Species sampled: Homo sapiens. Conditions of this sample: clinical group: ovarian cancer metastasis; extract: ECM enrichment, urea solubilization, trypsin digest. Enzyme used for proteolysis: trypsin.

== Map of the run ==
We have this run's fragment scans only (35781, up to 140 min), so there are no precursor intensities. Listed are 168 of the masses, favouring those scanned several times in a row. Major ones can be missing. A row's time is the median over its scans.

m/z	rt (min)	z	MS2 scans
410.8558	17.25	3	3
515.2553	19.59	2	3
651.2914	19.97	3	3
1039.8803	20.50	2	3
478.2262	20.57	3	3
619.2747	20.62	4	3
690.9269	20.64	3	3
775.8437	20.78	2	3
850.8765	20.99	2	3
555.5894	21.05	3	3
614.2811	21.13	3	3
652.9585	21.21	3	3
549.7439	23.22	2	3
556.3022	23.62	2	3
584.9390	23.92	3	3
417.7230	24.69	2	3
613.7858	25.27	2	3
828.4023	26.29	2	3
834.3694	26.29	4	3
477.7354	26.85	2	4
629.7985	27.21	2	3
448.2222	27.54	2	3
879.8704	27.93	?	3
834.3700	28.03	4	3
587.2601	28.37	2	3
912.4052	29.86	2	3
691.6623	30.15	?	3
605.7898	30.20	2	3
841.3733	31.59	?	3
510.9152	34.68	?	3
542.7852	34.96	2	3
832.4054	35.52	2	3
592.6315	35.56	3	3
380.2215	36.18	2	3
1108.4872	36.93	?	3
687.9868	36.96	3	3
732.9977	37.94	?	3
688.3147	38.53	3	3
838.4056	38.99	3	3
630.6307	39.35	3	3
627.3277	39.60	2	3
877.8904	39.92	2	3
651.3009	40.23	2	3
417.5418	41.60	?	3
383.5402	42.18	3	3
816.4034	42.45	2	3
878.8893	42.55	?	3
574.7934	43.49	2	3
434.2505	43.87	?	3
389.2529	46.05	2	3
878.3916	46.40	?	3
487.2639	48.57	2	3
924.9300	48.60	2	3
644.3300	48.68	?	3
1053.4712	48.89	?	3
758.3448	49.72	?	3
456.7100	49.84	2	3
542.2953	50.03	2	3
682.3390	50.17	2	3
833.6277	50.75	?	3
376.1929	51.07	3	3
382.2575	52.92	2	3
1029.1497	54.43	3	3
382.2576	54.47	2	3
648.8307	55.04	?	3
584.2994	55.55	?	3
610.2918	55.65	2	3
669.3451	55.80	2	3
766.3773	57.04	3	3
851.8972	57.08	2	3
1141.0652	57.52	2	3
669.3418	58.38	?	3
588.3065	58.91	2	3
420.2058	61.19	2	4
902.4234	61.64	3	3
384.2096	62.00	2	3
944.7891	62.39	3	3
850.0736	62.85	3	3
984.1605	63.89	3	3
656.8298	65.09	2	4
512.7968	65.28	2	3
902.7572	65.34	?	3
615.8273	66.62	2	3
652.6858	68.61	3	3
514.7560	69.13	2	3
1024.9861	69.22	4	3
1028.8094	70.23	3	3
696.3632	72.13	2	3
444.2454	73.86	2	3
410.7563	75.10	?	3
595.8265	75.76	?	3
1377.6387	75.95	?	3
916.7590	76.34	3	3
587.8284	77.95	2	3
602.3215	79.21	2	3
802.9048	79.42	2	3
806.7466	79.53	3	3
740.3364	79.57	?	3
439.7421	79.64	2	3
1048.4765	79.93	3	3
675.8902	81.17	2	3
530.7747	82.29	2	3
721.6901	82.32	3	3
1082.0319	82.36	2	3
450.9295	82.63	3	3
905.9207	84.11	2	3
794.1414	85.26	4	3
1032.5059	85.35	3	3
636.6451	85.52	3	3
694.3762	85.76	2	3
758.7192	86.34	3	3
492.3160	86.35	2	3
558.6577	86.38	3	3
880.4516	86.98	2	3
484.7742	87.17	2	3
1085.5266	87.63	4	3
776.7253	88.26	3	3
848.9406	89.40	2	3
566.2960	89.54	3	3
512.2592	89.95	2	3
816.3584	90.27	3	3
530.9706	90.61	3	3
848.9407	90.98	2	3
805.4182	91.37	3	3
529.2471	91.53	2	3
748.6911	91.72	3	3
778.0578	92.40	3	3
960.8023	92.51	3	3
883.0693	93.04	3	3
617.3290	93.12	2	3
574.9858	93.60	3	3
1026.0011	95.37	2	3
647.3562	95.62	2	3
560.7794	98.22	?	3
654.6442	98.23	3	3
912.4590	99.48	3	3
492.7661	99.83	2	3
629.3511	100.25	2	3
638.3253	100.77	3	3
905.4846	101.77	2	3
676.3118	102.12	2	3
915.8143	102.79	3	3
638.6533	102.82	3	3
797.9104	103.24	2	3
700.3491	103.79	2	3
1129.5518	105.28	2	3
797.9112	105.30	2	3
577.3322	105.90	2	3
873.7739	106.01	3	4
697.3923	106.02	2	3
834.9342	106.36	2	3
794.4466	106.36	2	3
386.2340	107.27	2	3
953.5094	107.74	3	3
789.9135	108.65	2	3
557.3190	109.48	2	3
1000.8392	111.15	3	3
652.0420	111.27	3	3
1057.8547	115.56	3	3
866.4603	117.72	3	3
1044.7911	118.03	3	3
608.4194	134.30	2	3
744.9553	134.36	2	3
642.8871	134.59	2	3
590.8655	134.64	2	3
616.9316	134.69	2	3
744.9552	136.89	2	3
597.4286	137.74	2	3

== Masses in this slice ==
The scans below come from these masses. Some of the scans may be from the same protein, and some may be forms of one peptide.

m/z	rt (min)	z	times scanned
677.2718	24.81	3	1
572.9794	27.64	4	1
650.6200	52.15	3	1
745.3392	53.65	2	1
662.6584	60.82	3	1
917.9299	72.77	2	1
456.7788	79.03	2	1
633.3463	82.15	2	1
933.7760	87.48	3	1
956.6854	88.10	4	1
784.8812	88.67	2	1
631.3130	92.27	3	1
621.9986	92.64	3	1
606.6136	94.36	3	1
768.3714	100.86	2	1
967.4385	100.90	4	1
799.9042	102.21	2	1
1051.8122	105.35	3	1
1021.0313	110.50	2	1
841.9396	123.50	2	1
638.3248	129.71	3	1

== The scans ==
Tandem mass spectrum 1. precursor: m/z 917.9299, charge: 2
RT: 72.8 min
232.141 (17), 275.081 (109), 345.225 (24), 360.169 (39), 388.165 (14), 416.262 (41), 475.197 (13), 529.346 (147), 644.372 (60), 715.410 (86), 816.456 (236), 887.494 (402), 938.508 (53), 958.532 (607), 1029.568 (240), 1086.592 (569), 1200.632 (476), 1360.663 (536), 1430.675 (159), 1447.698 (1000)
Top hit: C[+57.0215]GGLSC[+57.0215]NGAAATADLALGR
How sure: 0.99
Fragment assignments: 232.14: y2; 275.08: b3; 345.23: y3; 360.17: a4; 388.17: b4; 416.26: y4; 475.20: b5; 529.35: y5; 644.37: y6; 715.41: y7; 816.46: y8; 887.49: y9; 958.53: y10; 1029.57: y11; 1086.59: y12; 1200.63: y13; 1360.66: y14; 1430.68: y15-NH3; 1447.70: y15

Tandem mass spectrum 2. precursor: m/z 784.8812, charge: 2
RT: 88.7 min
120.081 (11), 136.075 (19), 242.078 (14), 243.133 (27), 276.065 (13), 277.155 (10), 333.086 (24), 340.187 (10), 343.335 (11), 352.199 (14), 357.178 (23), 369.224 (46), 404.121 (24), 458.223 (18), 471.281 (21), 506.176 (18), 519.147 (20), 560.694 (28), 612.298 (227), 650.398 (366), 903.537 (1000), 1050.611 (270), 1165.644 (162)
Top hit: DC[+57.0215]GADFPGVPLAPPR
How sure: 0.99
Fragment assignments: 120.08: F immonium; 276.07: b2; 333.09: b3; 352.20: y3-NH3; 369.22: y3; 404.12: b4; 519.15: b5; 650.40: y6; 903.54: y9; 1050.61: y10; 1165.64: y11

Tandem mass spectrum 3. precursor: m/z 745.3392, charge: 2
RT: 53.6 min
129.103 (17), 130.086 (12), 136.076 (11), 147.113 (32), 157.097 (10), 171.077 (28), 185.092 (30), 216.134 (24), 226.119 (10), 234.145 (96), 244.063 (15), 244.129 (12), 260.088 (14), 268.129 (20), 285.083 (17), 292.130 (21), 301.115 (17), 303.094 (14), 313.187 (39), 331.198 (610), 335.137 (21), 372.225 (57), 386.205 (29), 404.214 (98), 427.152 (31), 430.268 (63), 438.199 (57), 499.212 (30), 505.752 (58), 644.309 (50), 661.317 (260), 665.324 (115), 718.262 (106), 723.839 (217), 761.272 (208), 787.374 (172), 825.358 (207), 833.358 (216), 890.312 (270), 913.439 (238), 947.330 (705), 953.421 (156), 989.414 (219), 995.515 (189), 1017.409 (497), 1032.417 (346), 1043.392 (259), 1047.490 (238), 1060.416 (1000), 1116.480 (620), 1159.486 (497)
Top hit: [+43.0058]-YQC[+57.0215]HEEGLVPSK
How sure: 0.90
Fragment assignments: 129.10: y1-H2O; 130.09: y1-NH3; 136.08: Y immonium; 147.11: y1; 157.10: internal-PS-CO; 185.09: internal-PS; 216.13: y2-H2O; 234.15: y2; 313.19: y3-H2O; 331.20: y3; 335.14: b2; 430.27: y4; 761.27: b5; 890.31: b6; 947.33: b7; 995.52: y9; 1032.42: a8; 1043.39: b8-NH3; 1060.42: b8; 1159.49: b9

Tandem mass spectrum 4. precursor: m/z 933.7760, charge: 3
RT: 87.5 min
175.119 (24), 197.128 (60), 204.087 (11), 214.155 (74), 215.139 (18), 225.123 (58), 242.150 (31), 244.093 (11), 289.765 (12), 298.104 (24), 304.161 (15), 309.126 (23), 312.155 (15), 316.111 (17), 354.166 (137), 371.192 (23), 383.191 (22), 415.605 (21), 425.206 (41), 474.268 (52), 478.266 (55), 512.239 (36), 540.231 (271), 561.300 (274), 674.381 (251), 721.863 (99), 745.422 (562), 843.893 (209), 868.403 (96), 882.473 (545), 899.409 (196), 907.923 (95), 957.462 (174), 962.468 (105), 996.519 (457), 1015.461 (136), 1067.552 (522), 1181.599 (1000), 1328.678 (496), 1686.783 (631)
Top hit: QLEADLTDVQDENFNANHALSGLER
How sure: 0.99
Fragment assignments: 175.12: y1; 197.13: internal-LT-H2O; 214.16: a2; 215.14: internal-LT; 225.12: b2-NH3; 242.15: b2; 244.09: internal-QD; 298.10: internal-EAD-H2O; 304.16: y2; 316.11: internal-EAD; 354.17: b3-NH3; 371.19: b3; 425.21: b4-NH3; 474.27: y4; 540.23: b5-NH3; 561.30: y5; 674.38: y6; 721.86: y13^2; 745.42: y7; 843.89: y15^2; 868.40: b8-H2O; 882.47: y8; 899.41: y16-NH3^2; 907.92: y16^2; 957.46: y17^2; 996.52: y9; 1067.55: y10; 1181.60: y11; 1328.68: y12; 1686.78: y15

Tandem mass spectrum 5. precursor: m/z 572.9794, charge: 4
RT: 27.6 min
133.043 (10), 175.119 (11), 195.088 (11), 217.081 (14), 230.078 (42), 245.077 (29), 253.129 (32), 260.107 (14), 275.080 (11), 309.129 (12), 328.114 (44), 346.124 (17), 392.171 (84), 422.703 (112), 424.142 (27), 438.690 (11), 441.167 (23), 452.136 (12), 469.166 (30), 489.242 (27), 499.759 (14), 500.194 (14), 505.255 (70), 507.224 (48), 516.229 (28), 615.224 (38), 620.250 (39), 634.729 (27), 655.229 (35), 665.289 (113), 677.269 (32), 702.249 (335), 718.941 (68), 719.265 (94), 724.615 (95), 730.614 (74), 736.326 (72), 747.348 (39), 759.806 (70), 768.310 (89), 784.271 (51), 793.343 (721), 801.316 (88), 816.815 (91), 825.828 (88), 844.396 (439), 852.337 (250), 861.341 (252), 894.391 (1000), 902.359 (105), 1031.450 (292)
Top hit: VC[+57.0215]NGHADEC[+57.0215]NTHTGAC[+57.0215]LGC[+57.0215]R
How sure: 0.99
Fragment assignments: 133.04: C(cam) immonium; 175.12: y1; 195.09: internal-GH; 217.08: internal-DE-CO; 245.08: internal-DE; 253.13: y4^2; 260.11: b2; 275.08: internal-C[+57.0215]N; 309.13: internal-NGH; 392.17: y3; 438.69: y8-H2O^2; 505.26: y4; 507.22: y9-H2O^2; 516.23: y9^2; 620.25: y16^3; 665.29: y5; 677.27: y18^3; 730.61: y19^3; 736.33: y6; 768.31: y13^2; 793.34: y7; 816.82: y14-H2O^2; 825.83: y14^2; 852.34: y15-H2O^2; 861.34: y15^2; 894.39: y8; 1031.45: y9

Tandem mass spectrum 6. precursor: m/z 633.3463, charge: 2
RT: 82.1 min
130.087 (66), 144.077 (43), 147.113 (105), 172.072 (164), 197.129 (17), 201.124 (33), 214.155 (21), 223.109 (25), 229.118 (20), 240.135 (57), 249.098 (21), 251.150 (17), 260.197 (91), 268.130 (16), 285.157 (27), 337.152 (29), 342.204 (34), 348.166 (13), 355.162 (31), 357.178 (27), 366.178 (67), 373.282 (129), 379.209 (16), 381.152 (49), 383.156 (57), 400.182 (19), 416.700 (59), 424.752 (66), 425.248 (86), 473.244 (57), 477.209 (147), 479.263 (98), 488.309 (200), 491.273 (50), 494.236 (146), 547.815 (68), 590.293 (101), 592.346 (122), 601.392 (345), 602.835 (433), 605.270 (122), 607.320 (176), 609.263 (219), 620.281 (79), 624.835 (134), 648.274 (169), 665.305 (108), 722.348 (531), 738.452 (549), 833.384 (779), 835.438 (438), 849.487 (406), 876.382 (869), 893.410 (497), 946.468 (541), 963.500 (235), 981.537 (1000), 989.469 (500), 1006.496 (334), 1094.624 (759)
Top hit: [+43.0058]-QLDQHLDLLK
How sure: 0.60
Fragment assignments: 130.09: y1-NH3; 144.08: a1; 147.11: y1; 172.07: b1; 201.12: internal-LD-CO; 229.12: internal-LD; 251.15: internal-HL; 260.20: y2; 268.13: b2-NH3; 285.16: b2; 342.20: internal-LDL; 357.18: internal-LDQ; 366.18: internal-HLD; 373.28: y3; 379.21: internal-QHL; 381.15: internal-DQH; 383.16: b3-NH3; 400.18: b3; 424.75: y7-H2O^2; 425.25: y7-NH3^2; 479.26: internal-HLDL; 488.31: y4; 491.27: y8^2; 494.24: internal-LDQH; 547.82: y9^2; 601.39: y5; 624.84: parent-NH3^2; 648.27: b5-NH3; 665.31: b5; 738.45: y6; 849.49: y7-NH3; 876.38: b7-NH3; 893.41: b7; 981.54: y8; 989.47: b8-NH3; 1006.50: b8; 1094.62: y9

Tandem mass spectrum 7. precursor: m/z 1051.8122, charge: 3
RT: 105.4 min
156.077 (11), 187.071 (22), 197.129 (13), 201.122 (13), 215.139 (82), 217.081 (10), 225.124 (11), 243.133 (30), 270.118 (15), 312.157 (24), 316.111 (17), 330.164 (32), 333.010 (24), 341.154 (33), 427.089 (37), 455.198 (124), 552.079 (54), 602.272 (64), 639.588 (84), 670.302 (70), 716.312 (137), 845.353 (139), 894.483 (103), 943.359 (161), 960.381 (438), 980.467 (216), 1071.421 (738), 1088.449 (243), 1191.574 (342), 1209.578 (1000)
Top hit: EIGEATEHLTQLEADLTDVQDENFNANH
How sure: 0.90
Fragment assignments: 156.08: y1; 187.07: internal-GE; 215.14: a2; 217.08: internal-TD; 225.12: b2-H2O; 243.13: b2; 270.12: y2; 312.16: internal-DLT-H2O; 316.11: internal-EAD; 330.16: internal-DLT; 341.15: y3; 455.20: y4; 602.27: y5; 716.31: y6; 845.35: y7; 943.36: y8-NH3; 960.38: y8; 980.47: b9; 1071.42: y9-NH3; 1088.45: y9; 1191.57: b11-H2O; 1209.58: b11

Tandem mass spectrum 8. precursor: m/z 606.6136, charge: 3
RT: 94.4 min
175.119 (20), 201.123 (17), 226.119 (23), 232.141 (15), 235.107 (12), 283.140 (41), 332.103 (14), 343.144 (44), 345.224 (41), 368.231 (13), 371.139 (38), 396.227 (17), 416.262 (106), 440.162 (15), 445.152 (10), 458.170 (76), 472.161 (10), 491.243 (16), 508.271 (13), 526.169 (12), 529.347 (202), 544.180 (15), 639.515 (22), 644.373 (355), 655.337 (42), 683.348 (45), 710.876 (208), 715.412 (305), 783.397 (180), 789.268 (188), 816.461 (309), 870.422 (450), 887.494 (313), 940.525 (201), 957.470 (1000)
Relative to scan 1, the neutral mass is about 17.03 Da lighter. Recurring here: scan 1's y2, y3, y4, y5, y6, y7, y8 and y9. Shifted by that mass: that scan's b4 to 371.14, b5 to 458.17.
Top hit: C[+39.9949]GGLSC[+57.0215]NGAAATADLALGR
How sure: 0.70
Fragment assignments: 175.12: y1; 201.12: internal-LS; 232.14: y2; 332.10: internal-C[+57.0215]NG; 343.14: a4; 345.22: y3; 371.14: b4; 416.26: y4; 440.16: b5-H2O; 458.17: b5; 529.35: y5; 644.37: y6; 715.41: y7; 789.27: b8; 816.46: y8; 887.49: y9; 940.53: y10-H2O

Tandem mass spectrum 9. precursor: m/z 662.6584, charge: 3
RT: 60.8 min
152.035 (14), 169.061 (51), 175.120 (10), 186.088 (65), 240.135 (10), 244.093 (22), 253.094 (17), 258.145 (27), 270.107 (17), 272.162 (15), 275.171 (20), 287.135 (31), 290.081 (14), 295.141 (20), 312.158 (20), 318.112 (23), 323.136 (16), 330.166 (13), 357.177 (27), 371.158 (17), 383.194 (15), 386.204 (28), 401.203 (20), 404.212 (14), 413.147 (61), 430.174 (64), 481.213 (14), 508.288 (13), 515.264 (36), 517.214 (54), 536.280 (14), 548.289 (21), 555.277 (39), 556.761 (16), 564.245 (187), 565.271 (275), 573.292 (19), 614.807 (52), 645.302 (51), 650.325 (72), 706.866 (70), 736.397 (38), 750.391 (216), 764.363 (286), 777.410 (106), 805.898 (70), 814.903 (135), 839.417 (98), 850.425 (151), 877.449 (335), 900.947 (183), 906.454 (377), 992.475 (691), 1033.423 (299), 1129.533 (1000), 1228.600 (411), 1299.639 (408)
Top hit: GQTAESLAVHN[+0.9840]ITVC[+57.0215]EQK
How sure: 0.99
Fragment assignments: 169.06: b2-NH3; 186.09: b2; 253.09: internal-HN[+0.9840]; 258.15: y2-NH3; 270.11: b3-NH3; 272.16: internal-SLA; 275.17: y2; 287.14: b3; 290.08: internal-C[+57.0215]E; 312.16: internal-ESL-H2O; 330.17: internal-ESL; 386.20: y3-H2O; 401.20: internal-AESL; 404.21: y3; 556.76: y9-NH3^2; 564.25: y4; 565.27: y9^2; 614.81: y10^2; 645.30: y5-H2O; 650.33: y11^2; 706.87: y12^2; 764.36: y6; 805.90: y14-H2O^2; 814.90: y14^2; 850.43: y15^2; 877.45: y7; 900.95: y16^2; 992.48: y8; 1129.53: y9; 1228.60: y10; 1299.64: y11

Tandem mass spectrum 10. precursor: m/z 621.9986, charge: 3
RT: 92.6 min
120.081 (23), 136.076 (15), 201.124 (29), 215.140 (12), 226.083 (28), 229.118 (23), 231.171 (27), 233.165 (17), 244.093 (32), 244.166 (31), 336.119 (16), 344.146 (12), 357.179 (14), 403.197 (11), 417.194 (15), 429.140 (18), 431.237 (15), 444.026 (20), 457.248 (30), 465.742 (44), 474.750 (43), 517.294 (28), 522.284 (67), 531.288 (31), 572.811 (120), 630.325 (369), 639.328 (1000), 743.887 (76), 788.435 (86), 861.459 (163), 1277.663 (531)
Top hit: LSAHTHTLSLTDINELV
How sure: 0.90
Fragment assignments: 201.12: b2; 215.14: internal-TL; 226.08: internal-NE-H2O; 229.12: internal-DI; 231.17: y2; 244.09: internal-NE; 244.17: a3; 357.18: internal-INE; 431.24: b8^2; 465.74: b9-H2O^2; 474.75: b9^2; 522.28: b10-H2O^2; 531.29: b10^2; 572.81: b11-H2O^2; 630.33: b12-H2O^2; 639.33: b12^2; 743.89: b14-H2O^2; 861.46: b8; 1277.66: b12

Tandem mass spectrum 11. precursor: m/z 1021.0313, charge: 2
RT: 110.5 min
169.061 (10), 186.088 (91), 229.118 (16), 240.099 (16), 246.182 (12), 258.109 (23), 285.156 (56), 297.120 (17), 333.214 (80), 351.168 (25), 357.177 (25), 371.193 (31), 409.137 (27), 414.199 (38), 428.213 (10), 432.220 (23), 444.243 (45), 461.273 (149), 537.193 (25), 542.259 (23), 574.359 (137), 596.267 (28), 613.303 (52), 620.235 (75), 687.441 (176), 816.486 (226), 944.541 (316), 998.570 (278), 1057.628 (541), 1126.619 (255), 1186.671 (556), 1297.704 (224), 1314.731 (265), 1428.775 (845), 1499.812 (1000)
Top hit: GQVEQANQELQELIQSVK
How sure: 0.99
Fragment assignments: 169.06: b2-NH3; 186.09: b2; 229.12: internal-VE; 240.10: internal-EQ-H2O; 246.18: y2; 258.11: internal-EQ; 285.16: b3; 333.21: y3; 357.18: internal-QVE; 371.19: internal-QEL; 414.20: b4; 428.21: internal-VEQA; 444.24: y4-NH3; 461.27: y4; 542.26: b5; 574.36: y5; 596.27: b6-NH3; 687.44: y6; 816.49: y7; 944.54: y8; 1057.63: y9; 1186.67: y10; 1297.70: y11-NH3; 1314.73: y11; 1428.78: y12; 1499.81: y13

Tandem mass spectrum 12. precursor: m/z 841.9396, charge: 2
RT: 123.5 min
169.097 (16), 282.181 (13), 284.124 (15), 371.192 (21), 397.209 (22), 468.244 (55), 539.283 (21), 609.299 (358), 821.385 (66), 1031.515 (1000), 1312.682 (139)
Top hit: [+43.0058]-VLDPAIPIPDPYSSR
How sure: 0.40
Fragment assignments: 169.10: internal-PA; 282.18: internal-PAI; 284.12: internal-DPA; 371.19: b3; 397.21: internal-LDPA; 468.24: b4; 539.28: b5; 609.30: y5; 821.39: y7; 1031.52: y9; 1312.68: y12

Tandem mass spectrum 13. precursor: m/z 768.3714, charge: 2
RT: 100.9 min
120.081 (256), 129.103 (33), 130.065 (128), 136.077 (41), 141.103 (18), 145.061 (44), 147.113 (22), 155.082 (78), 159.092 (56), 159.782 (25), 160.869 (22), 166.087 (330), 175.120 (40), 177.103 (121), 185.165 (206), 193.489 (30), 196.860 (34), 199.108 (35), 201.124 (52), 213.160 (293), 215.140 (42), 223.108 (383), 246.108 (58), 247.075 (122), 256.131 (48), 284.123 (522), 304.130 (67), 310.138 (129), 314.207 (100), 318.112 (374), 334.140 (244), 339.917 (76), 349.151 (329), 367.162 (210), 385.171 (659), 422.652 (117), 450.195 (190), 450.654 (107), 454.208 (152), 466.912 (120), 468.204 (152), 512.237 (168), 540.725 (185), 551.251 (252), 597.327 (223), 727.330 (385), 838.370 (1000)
Top hit: LVTPGETPSWTGSGF
How sure: 0.99
Fragment assignments: 120.08: F immonium; 145.06: internal-GS; 155.08: internal-PG; 159.09: W immonium; 166.09: y1; 185.17: a2; 199.11: internal-TP; 201.12: internal-VT; 213.16: b2; 223.11: y2; 246.11: internal-TGS; 256.13: internal-TPG; 284.12: internal-PGE; 310.14: y3; 314.21: b3; 349.15: y4-H2O; 367.16: y4; 385.17: internal-TPGE; 450.20: y5-H2O; 468.20: y5; 597.33: b6; 838.37: y8

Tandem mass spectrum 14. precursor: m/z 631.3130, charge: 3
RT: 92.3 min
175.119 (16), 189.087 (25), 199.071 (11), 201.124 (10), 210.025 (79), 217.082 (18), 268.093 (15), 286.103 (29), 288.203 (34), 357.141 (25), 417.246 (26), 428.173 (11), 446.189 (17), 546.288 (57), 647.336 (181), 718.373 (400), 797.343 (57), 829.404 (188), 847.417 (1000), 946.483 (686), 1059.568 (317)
Top hit: N[+0.9840]TSAASTAQLVEATEELR
How sure: 0.98
Fragment assignments: 175.12: y1; 189.09: a2; 199.07: b2-H2O; 217.08: b2; 286.10: b3-H2O; 288.20: y2; 357.14: b4-H2O; 417.25: y3; 428.17: b5-H2O; 446.19: b5; 546.29: y4; 647.34: y5; 718.37: y6; 829.40: y7-H2O; 847.42: y7; 946.48: y8; 1059.57: y9

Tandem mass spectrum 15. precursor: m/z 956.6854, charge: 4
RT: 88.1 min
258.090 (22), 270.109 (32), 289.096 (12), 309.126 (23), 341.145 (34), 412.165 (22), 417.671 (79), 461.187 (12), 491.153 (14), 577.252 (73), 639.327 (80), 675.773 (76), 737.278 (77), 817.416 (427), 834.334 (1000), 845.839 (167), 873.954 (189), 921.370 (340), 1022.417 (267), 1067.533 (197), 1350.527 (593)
Top hit: LSAHTHTLSLTDINELVC[+57.0215]GAPGDAPC[+57.0215]ATSPC[+57.0215]GGAGC[+57.0215]R
How sure: 0.90
Fragment assignments: 258.09: internal-PC[+57.0215]; 270.11: internal-PGD; 289.10: internal-C[+57.0215]GA; 341.15: internal-APGD; 417.67: y8^2; 461.19: y9^2; 577.25: y6; 639.33: b12^2; 675.77: y13^2; 737.28: y7; 817.42: b15^2; 834.33: y8; 845.84: y17^2; 873.95: b16^2; 921.37: y9; 1022.42: y10; 1067.53: b20^2; 1350.53: y13

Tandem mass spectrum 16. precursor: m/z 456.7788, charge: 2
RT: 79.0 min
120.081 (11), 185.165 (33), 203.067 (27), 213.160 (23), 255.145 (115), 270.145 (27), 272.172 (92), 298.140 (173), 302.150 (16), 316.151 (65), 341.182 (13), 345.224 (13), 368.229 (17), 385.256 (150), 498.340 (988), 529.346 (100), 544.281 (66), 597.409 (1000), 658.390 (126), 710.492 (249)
Top hit: DSLVLLPR
How sure: 0.99
Fragment assignments: 185.17: internal-LV-CO; 203.07: b2; 213.16: internal-LV; 255.15: y2-NH3; 272.17: y2; 298.14: b3-H2O; 316.15: b3; 368.23: y3-NH3; 385.26: y3; 498.34: y4; 597.41: y5; 710.49: y6

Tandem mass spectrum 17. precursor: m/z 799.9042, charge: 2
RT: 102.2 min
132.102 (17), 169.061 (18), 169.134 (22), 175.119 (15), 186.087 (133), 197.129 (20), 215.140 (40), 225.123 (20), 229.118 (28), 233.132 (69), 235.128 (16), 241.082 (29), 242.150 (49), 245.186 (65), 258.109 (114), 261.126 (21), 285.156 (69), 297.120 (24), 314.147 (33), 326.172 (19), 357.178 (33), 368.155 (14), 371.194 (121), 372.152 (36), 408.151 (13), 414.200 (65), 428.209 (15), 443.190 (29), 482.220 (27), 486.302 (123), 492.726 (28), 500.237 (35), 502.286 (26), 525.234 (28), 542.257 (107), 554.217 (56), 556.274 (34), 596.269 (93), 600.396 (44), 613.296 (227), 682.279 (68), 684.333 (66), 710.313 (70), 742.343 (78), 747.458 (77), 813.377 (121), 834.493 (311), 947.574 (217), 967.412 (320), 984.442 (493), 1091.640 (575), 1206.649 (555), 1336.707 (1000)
Against scan 11, the neutral mass is about 442.25 Da lighter. The peaks in common include that scan's b2, b3, b4 and b5. Shifted by that mass: that scan's y5 to 132.10 (y1 here), y6 to 245.19 (y2 here), y8 to 502.29 (y4 here).
Top hit: GQVEQANQELQELI
How sure: 0.99
Fragment assignments: 132.10: y1; 169.06: b2-NH3; 186.09: b2; 245.19: y2; 285.16: b3; 314.15: internal-QAN; 357.18: internal-QVE; 371.19: internal-QEL; 372.15: internal-NQE; 414.20: b4; 443.19: internal-EQAN; 500.24: internal-ELQE; 502.29: y4; 525.23: b5-NH3; 542.26: b5; 596.27: b6-NH3; 613.30: b6; 710.31: b7-NH3; 967.41: b9-NH3; 984.44: b9

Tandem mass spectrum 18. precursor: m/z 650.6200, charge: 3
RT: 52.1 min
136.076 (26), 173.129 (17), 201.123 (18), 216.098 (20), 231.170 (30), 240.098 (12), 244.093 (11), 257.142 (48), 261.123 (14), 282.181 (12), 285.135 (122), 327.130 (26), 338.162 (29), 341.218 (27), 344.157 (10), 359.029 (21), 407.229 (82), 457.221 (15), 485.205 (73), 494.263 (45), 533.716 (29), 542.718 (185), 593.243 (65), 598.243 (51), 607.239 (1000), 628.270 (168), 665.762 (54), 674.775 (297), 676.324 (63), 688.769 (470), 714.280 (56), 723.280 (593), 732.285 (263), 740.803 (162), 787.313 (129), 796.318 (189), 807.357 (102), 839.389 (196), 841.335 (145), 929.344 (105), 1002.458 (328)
Top hit: HFATSC[+57.0215]HQDEYSQQIV
How sure: 0.99
Fragment assignments: 136.08: Y immonium; 216.10: internal-SQ; 231.17: y2; 244.09: internal-QD; 257.14: a2; 285.14: b2; 338.16: b3-H2O; 341.22: y3-H2O; 344.16: internal-SQQ; 457.22: b4; 485.21: b8^2; 533.72: b9-H2O^2; 542.72: b9^2; 607.24: b10^2; 688.77: b11^2; 723.28: b12-H2O^2; 732.29: b12^2; 787.31: b13-H2O^2; 796.32: b13^2; 841.34: b7

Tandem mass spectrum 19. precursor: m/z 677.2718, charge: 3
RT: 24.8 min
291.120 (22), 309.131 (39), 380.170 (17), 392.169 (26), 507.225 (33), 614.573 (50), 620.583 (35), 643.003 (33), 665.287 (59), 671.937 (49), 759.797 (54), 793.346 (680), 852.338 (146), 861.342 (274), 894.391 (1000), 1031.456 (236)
Against scan 5, this peptide measures about 259.09 Da lighter. Shared peaks include that scan's y3, y5, y7, y8, y9 and y15^2.
Top hit: NGHADEC[+57.0215]NTHTGAC[+57.0215]LGC[+57.0215]R
How sure: 0.90
Fragment assignments: 291.12: b3-H2O; 309.13: b3; 380.17: b4; 392.17: y3; 507.23: y9-H2O^2; 665.29: y5; 759.80: y13-NH3^2; 793.35: y7; 852.34: y15-H2O^2; 861.34: y15^2; 894.39: y8; 1031.46: y9

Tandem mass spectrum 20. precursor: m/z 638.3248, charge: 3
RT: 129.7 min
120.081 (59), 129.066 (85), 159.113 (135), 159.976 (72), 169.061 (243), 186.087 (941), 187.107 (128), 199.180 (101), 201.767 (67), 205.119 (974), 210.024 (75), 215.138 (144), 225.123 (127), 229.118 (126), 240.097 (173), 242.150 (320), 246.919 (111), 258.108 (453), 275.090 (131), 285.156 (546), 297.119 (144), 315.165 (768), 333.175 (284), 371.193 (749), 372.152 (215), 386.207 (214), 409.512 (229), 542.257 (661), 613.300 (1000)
Relative to scan 11, this peptide measures about 128.10 Da lighter. Recurring here: that scan's b2, b3 and b5. Shifted by that mass: that scan's y3 to 205.12 (y2 here), y4 to 333.18 (y3 here).
Top hit: GQVEQANQELQELIQSV
How sure: 0.90
Fragment assignments: 169.06: b2-NH3; 186.09: b2; 187.11: y2-H2O; 205.12: y2; 229.12: internal-VE; 240.10: internal-EQ-H2O; 242.15: internal-LQ; 258.11: internal-EQ; 285.16: b3; 315.17: y3-H2O; 333.18: y3; 371.19: internal-QEL; 372.15: internal-NQE; 542.26: b5; 613.30: b6

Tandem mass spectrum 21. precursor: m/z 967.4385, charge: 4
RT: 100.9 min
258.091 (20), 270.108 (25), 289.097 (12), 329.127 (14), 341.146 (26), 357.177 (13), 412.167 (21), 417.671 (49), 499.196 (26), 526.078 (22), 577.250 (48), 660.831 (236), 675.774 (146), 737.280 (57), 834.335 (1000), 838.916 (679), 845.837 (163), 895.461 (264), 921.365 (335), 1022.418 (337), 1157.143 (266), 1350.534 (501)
Top hit: no confident match

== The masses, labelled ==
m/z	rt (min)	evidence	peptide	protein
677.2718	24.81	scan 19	NGHADEC[+57.0215]NTHTGAC[+57.0215]LGC[+57.0215]R	LAMB2
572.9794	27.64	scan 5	VC[+57.0215]NGHADEC[+57.0215]NTHTGAC[+57.0215]LGC[+57.0215]R	LAMB2
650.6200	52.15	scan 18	HFATSC[+57.0215]HQDEYSQQIV	LAMB2
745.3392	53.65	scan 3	[+43.0058]-YQC[+57.0215]HEEGLVPSK	LAMB2
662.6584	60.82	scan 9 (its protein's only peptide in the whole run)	GQTAESLAVHN[+0.9840]ITVC[+57.0215]EQK	CYBB (rests on one peptide)
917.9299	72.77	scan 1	C[+57.0215]GGLSC[+57.0215]NGAAATADLALGR	LAMB2
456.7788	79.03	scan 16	DSLVLLPR	LAMB2
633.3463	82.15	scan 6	[+43.0058]-QLDQHLDLLK (uncertain)	LAMB2, if the peptide is right
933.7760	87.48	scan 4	QLEADLTDVQDENFNANHALSGLER	LAMB2
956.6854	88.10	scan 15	LSAHTHTLSLTDINELVC[+57.0215]GAPGDAPC[+57.0215]ATSPC[+57.0215]GGAGC[+57.0215]R	LAMB2
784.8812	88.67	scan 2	DC[+57.0215]GADFPGVPLAPPR	LAMB2
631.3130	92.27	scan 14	N[+0.9840]TSAASTAQLVEATEELR	LAMB2
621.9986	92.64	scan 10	LSAHTHTLSLTDINELV	LAMB2
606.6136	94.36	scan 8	C[+39.9949]GGLSC[+57.0215]NGAAATADLALGR (uncertain)	LAMB2, if the peptide is right
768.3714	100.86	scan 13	LVTPGETPSWTGSGF	LAMB2
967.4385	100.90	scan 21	unlabelled	-
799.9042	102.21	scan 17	GQVEQANQELQELI	LAMB2
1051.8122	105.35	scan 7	EIGEATEHLTQLEADLTDVQDENFNANH	LAMB2
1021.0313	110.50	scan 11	GQVEQANQELQELIQSVK	LAMB2
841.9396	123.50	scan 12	[+43.0058]-VLDPAIPIPDPYSSR (only a guess)	LAMB2, if the peptide is right
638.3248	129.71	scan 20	GQVEQANQELQELIQSV	LAMB2

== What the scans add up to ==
- Scans 1, 2, 3, 4, 5, 7, 10, 11, 13, 14, 15, 16, 17, 18, 19 and 20: 16 peptides of Laminin subunit beta-2 (LAMB2, P55268). These scans cover residues 181-195, 585-599, 716-723, 747-758, 878-897, 938-953, 1249-1266, 1268-1302, 1393-1429, 1437-1455 and 1503-1520 of its 1798 residues. Scans 6, 8 and 12 may belong here too.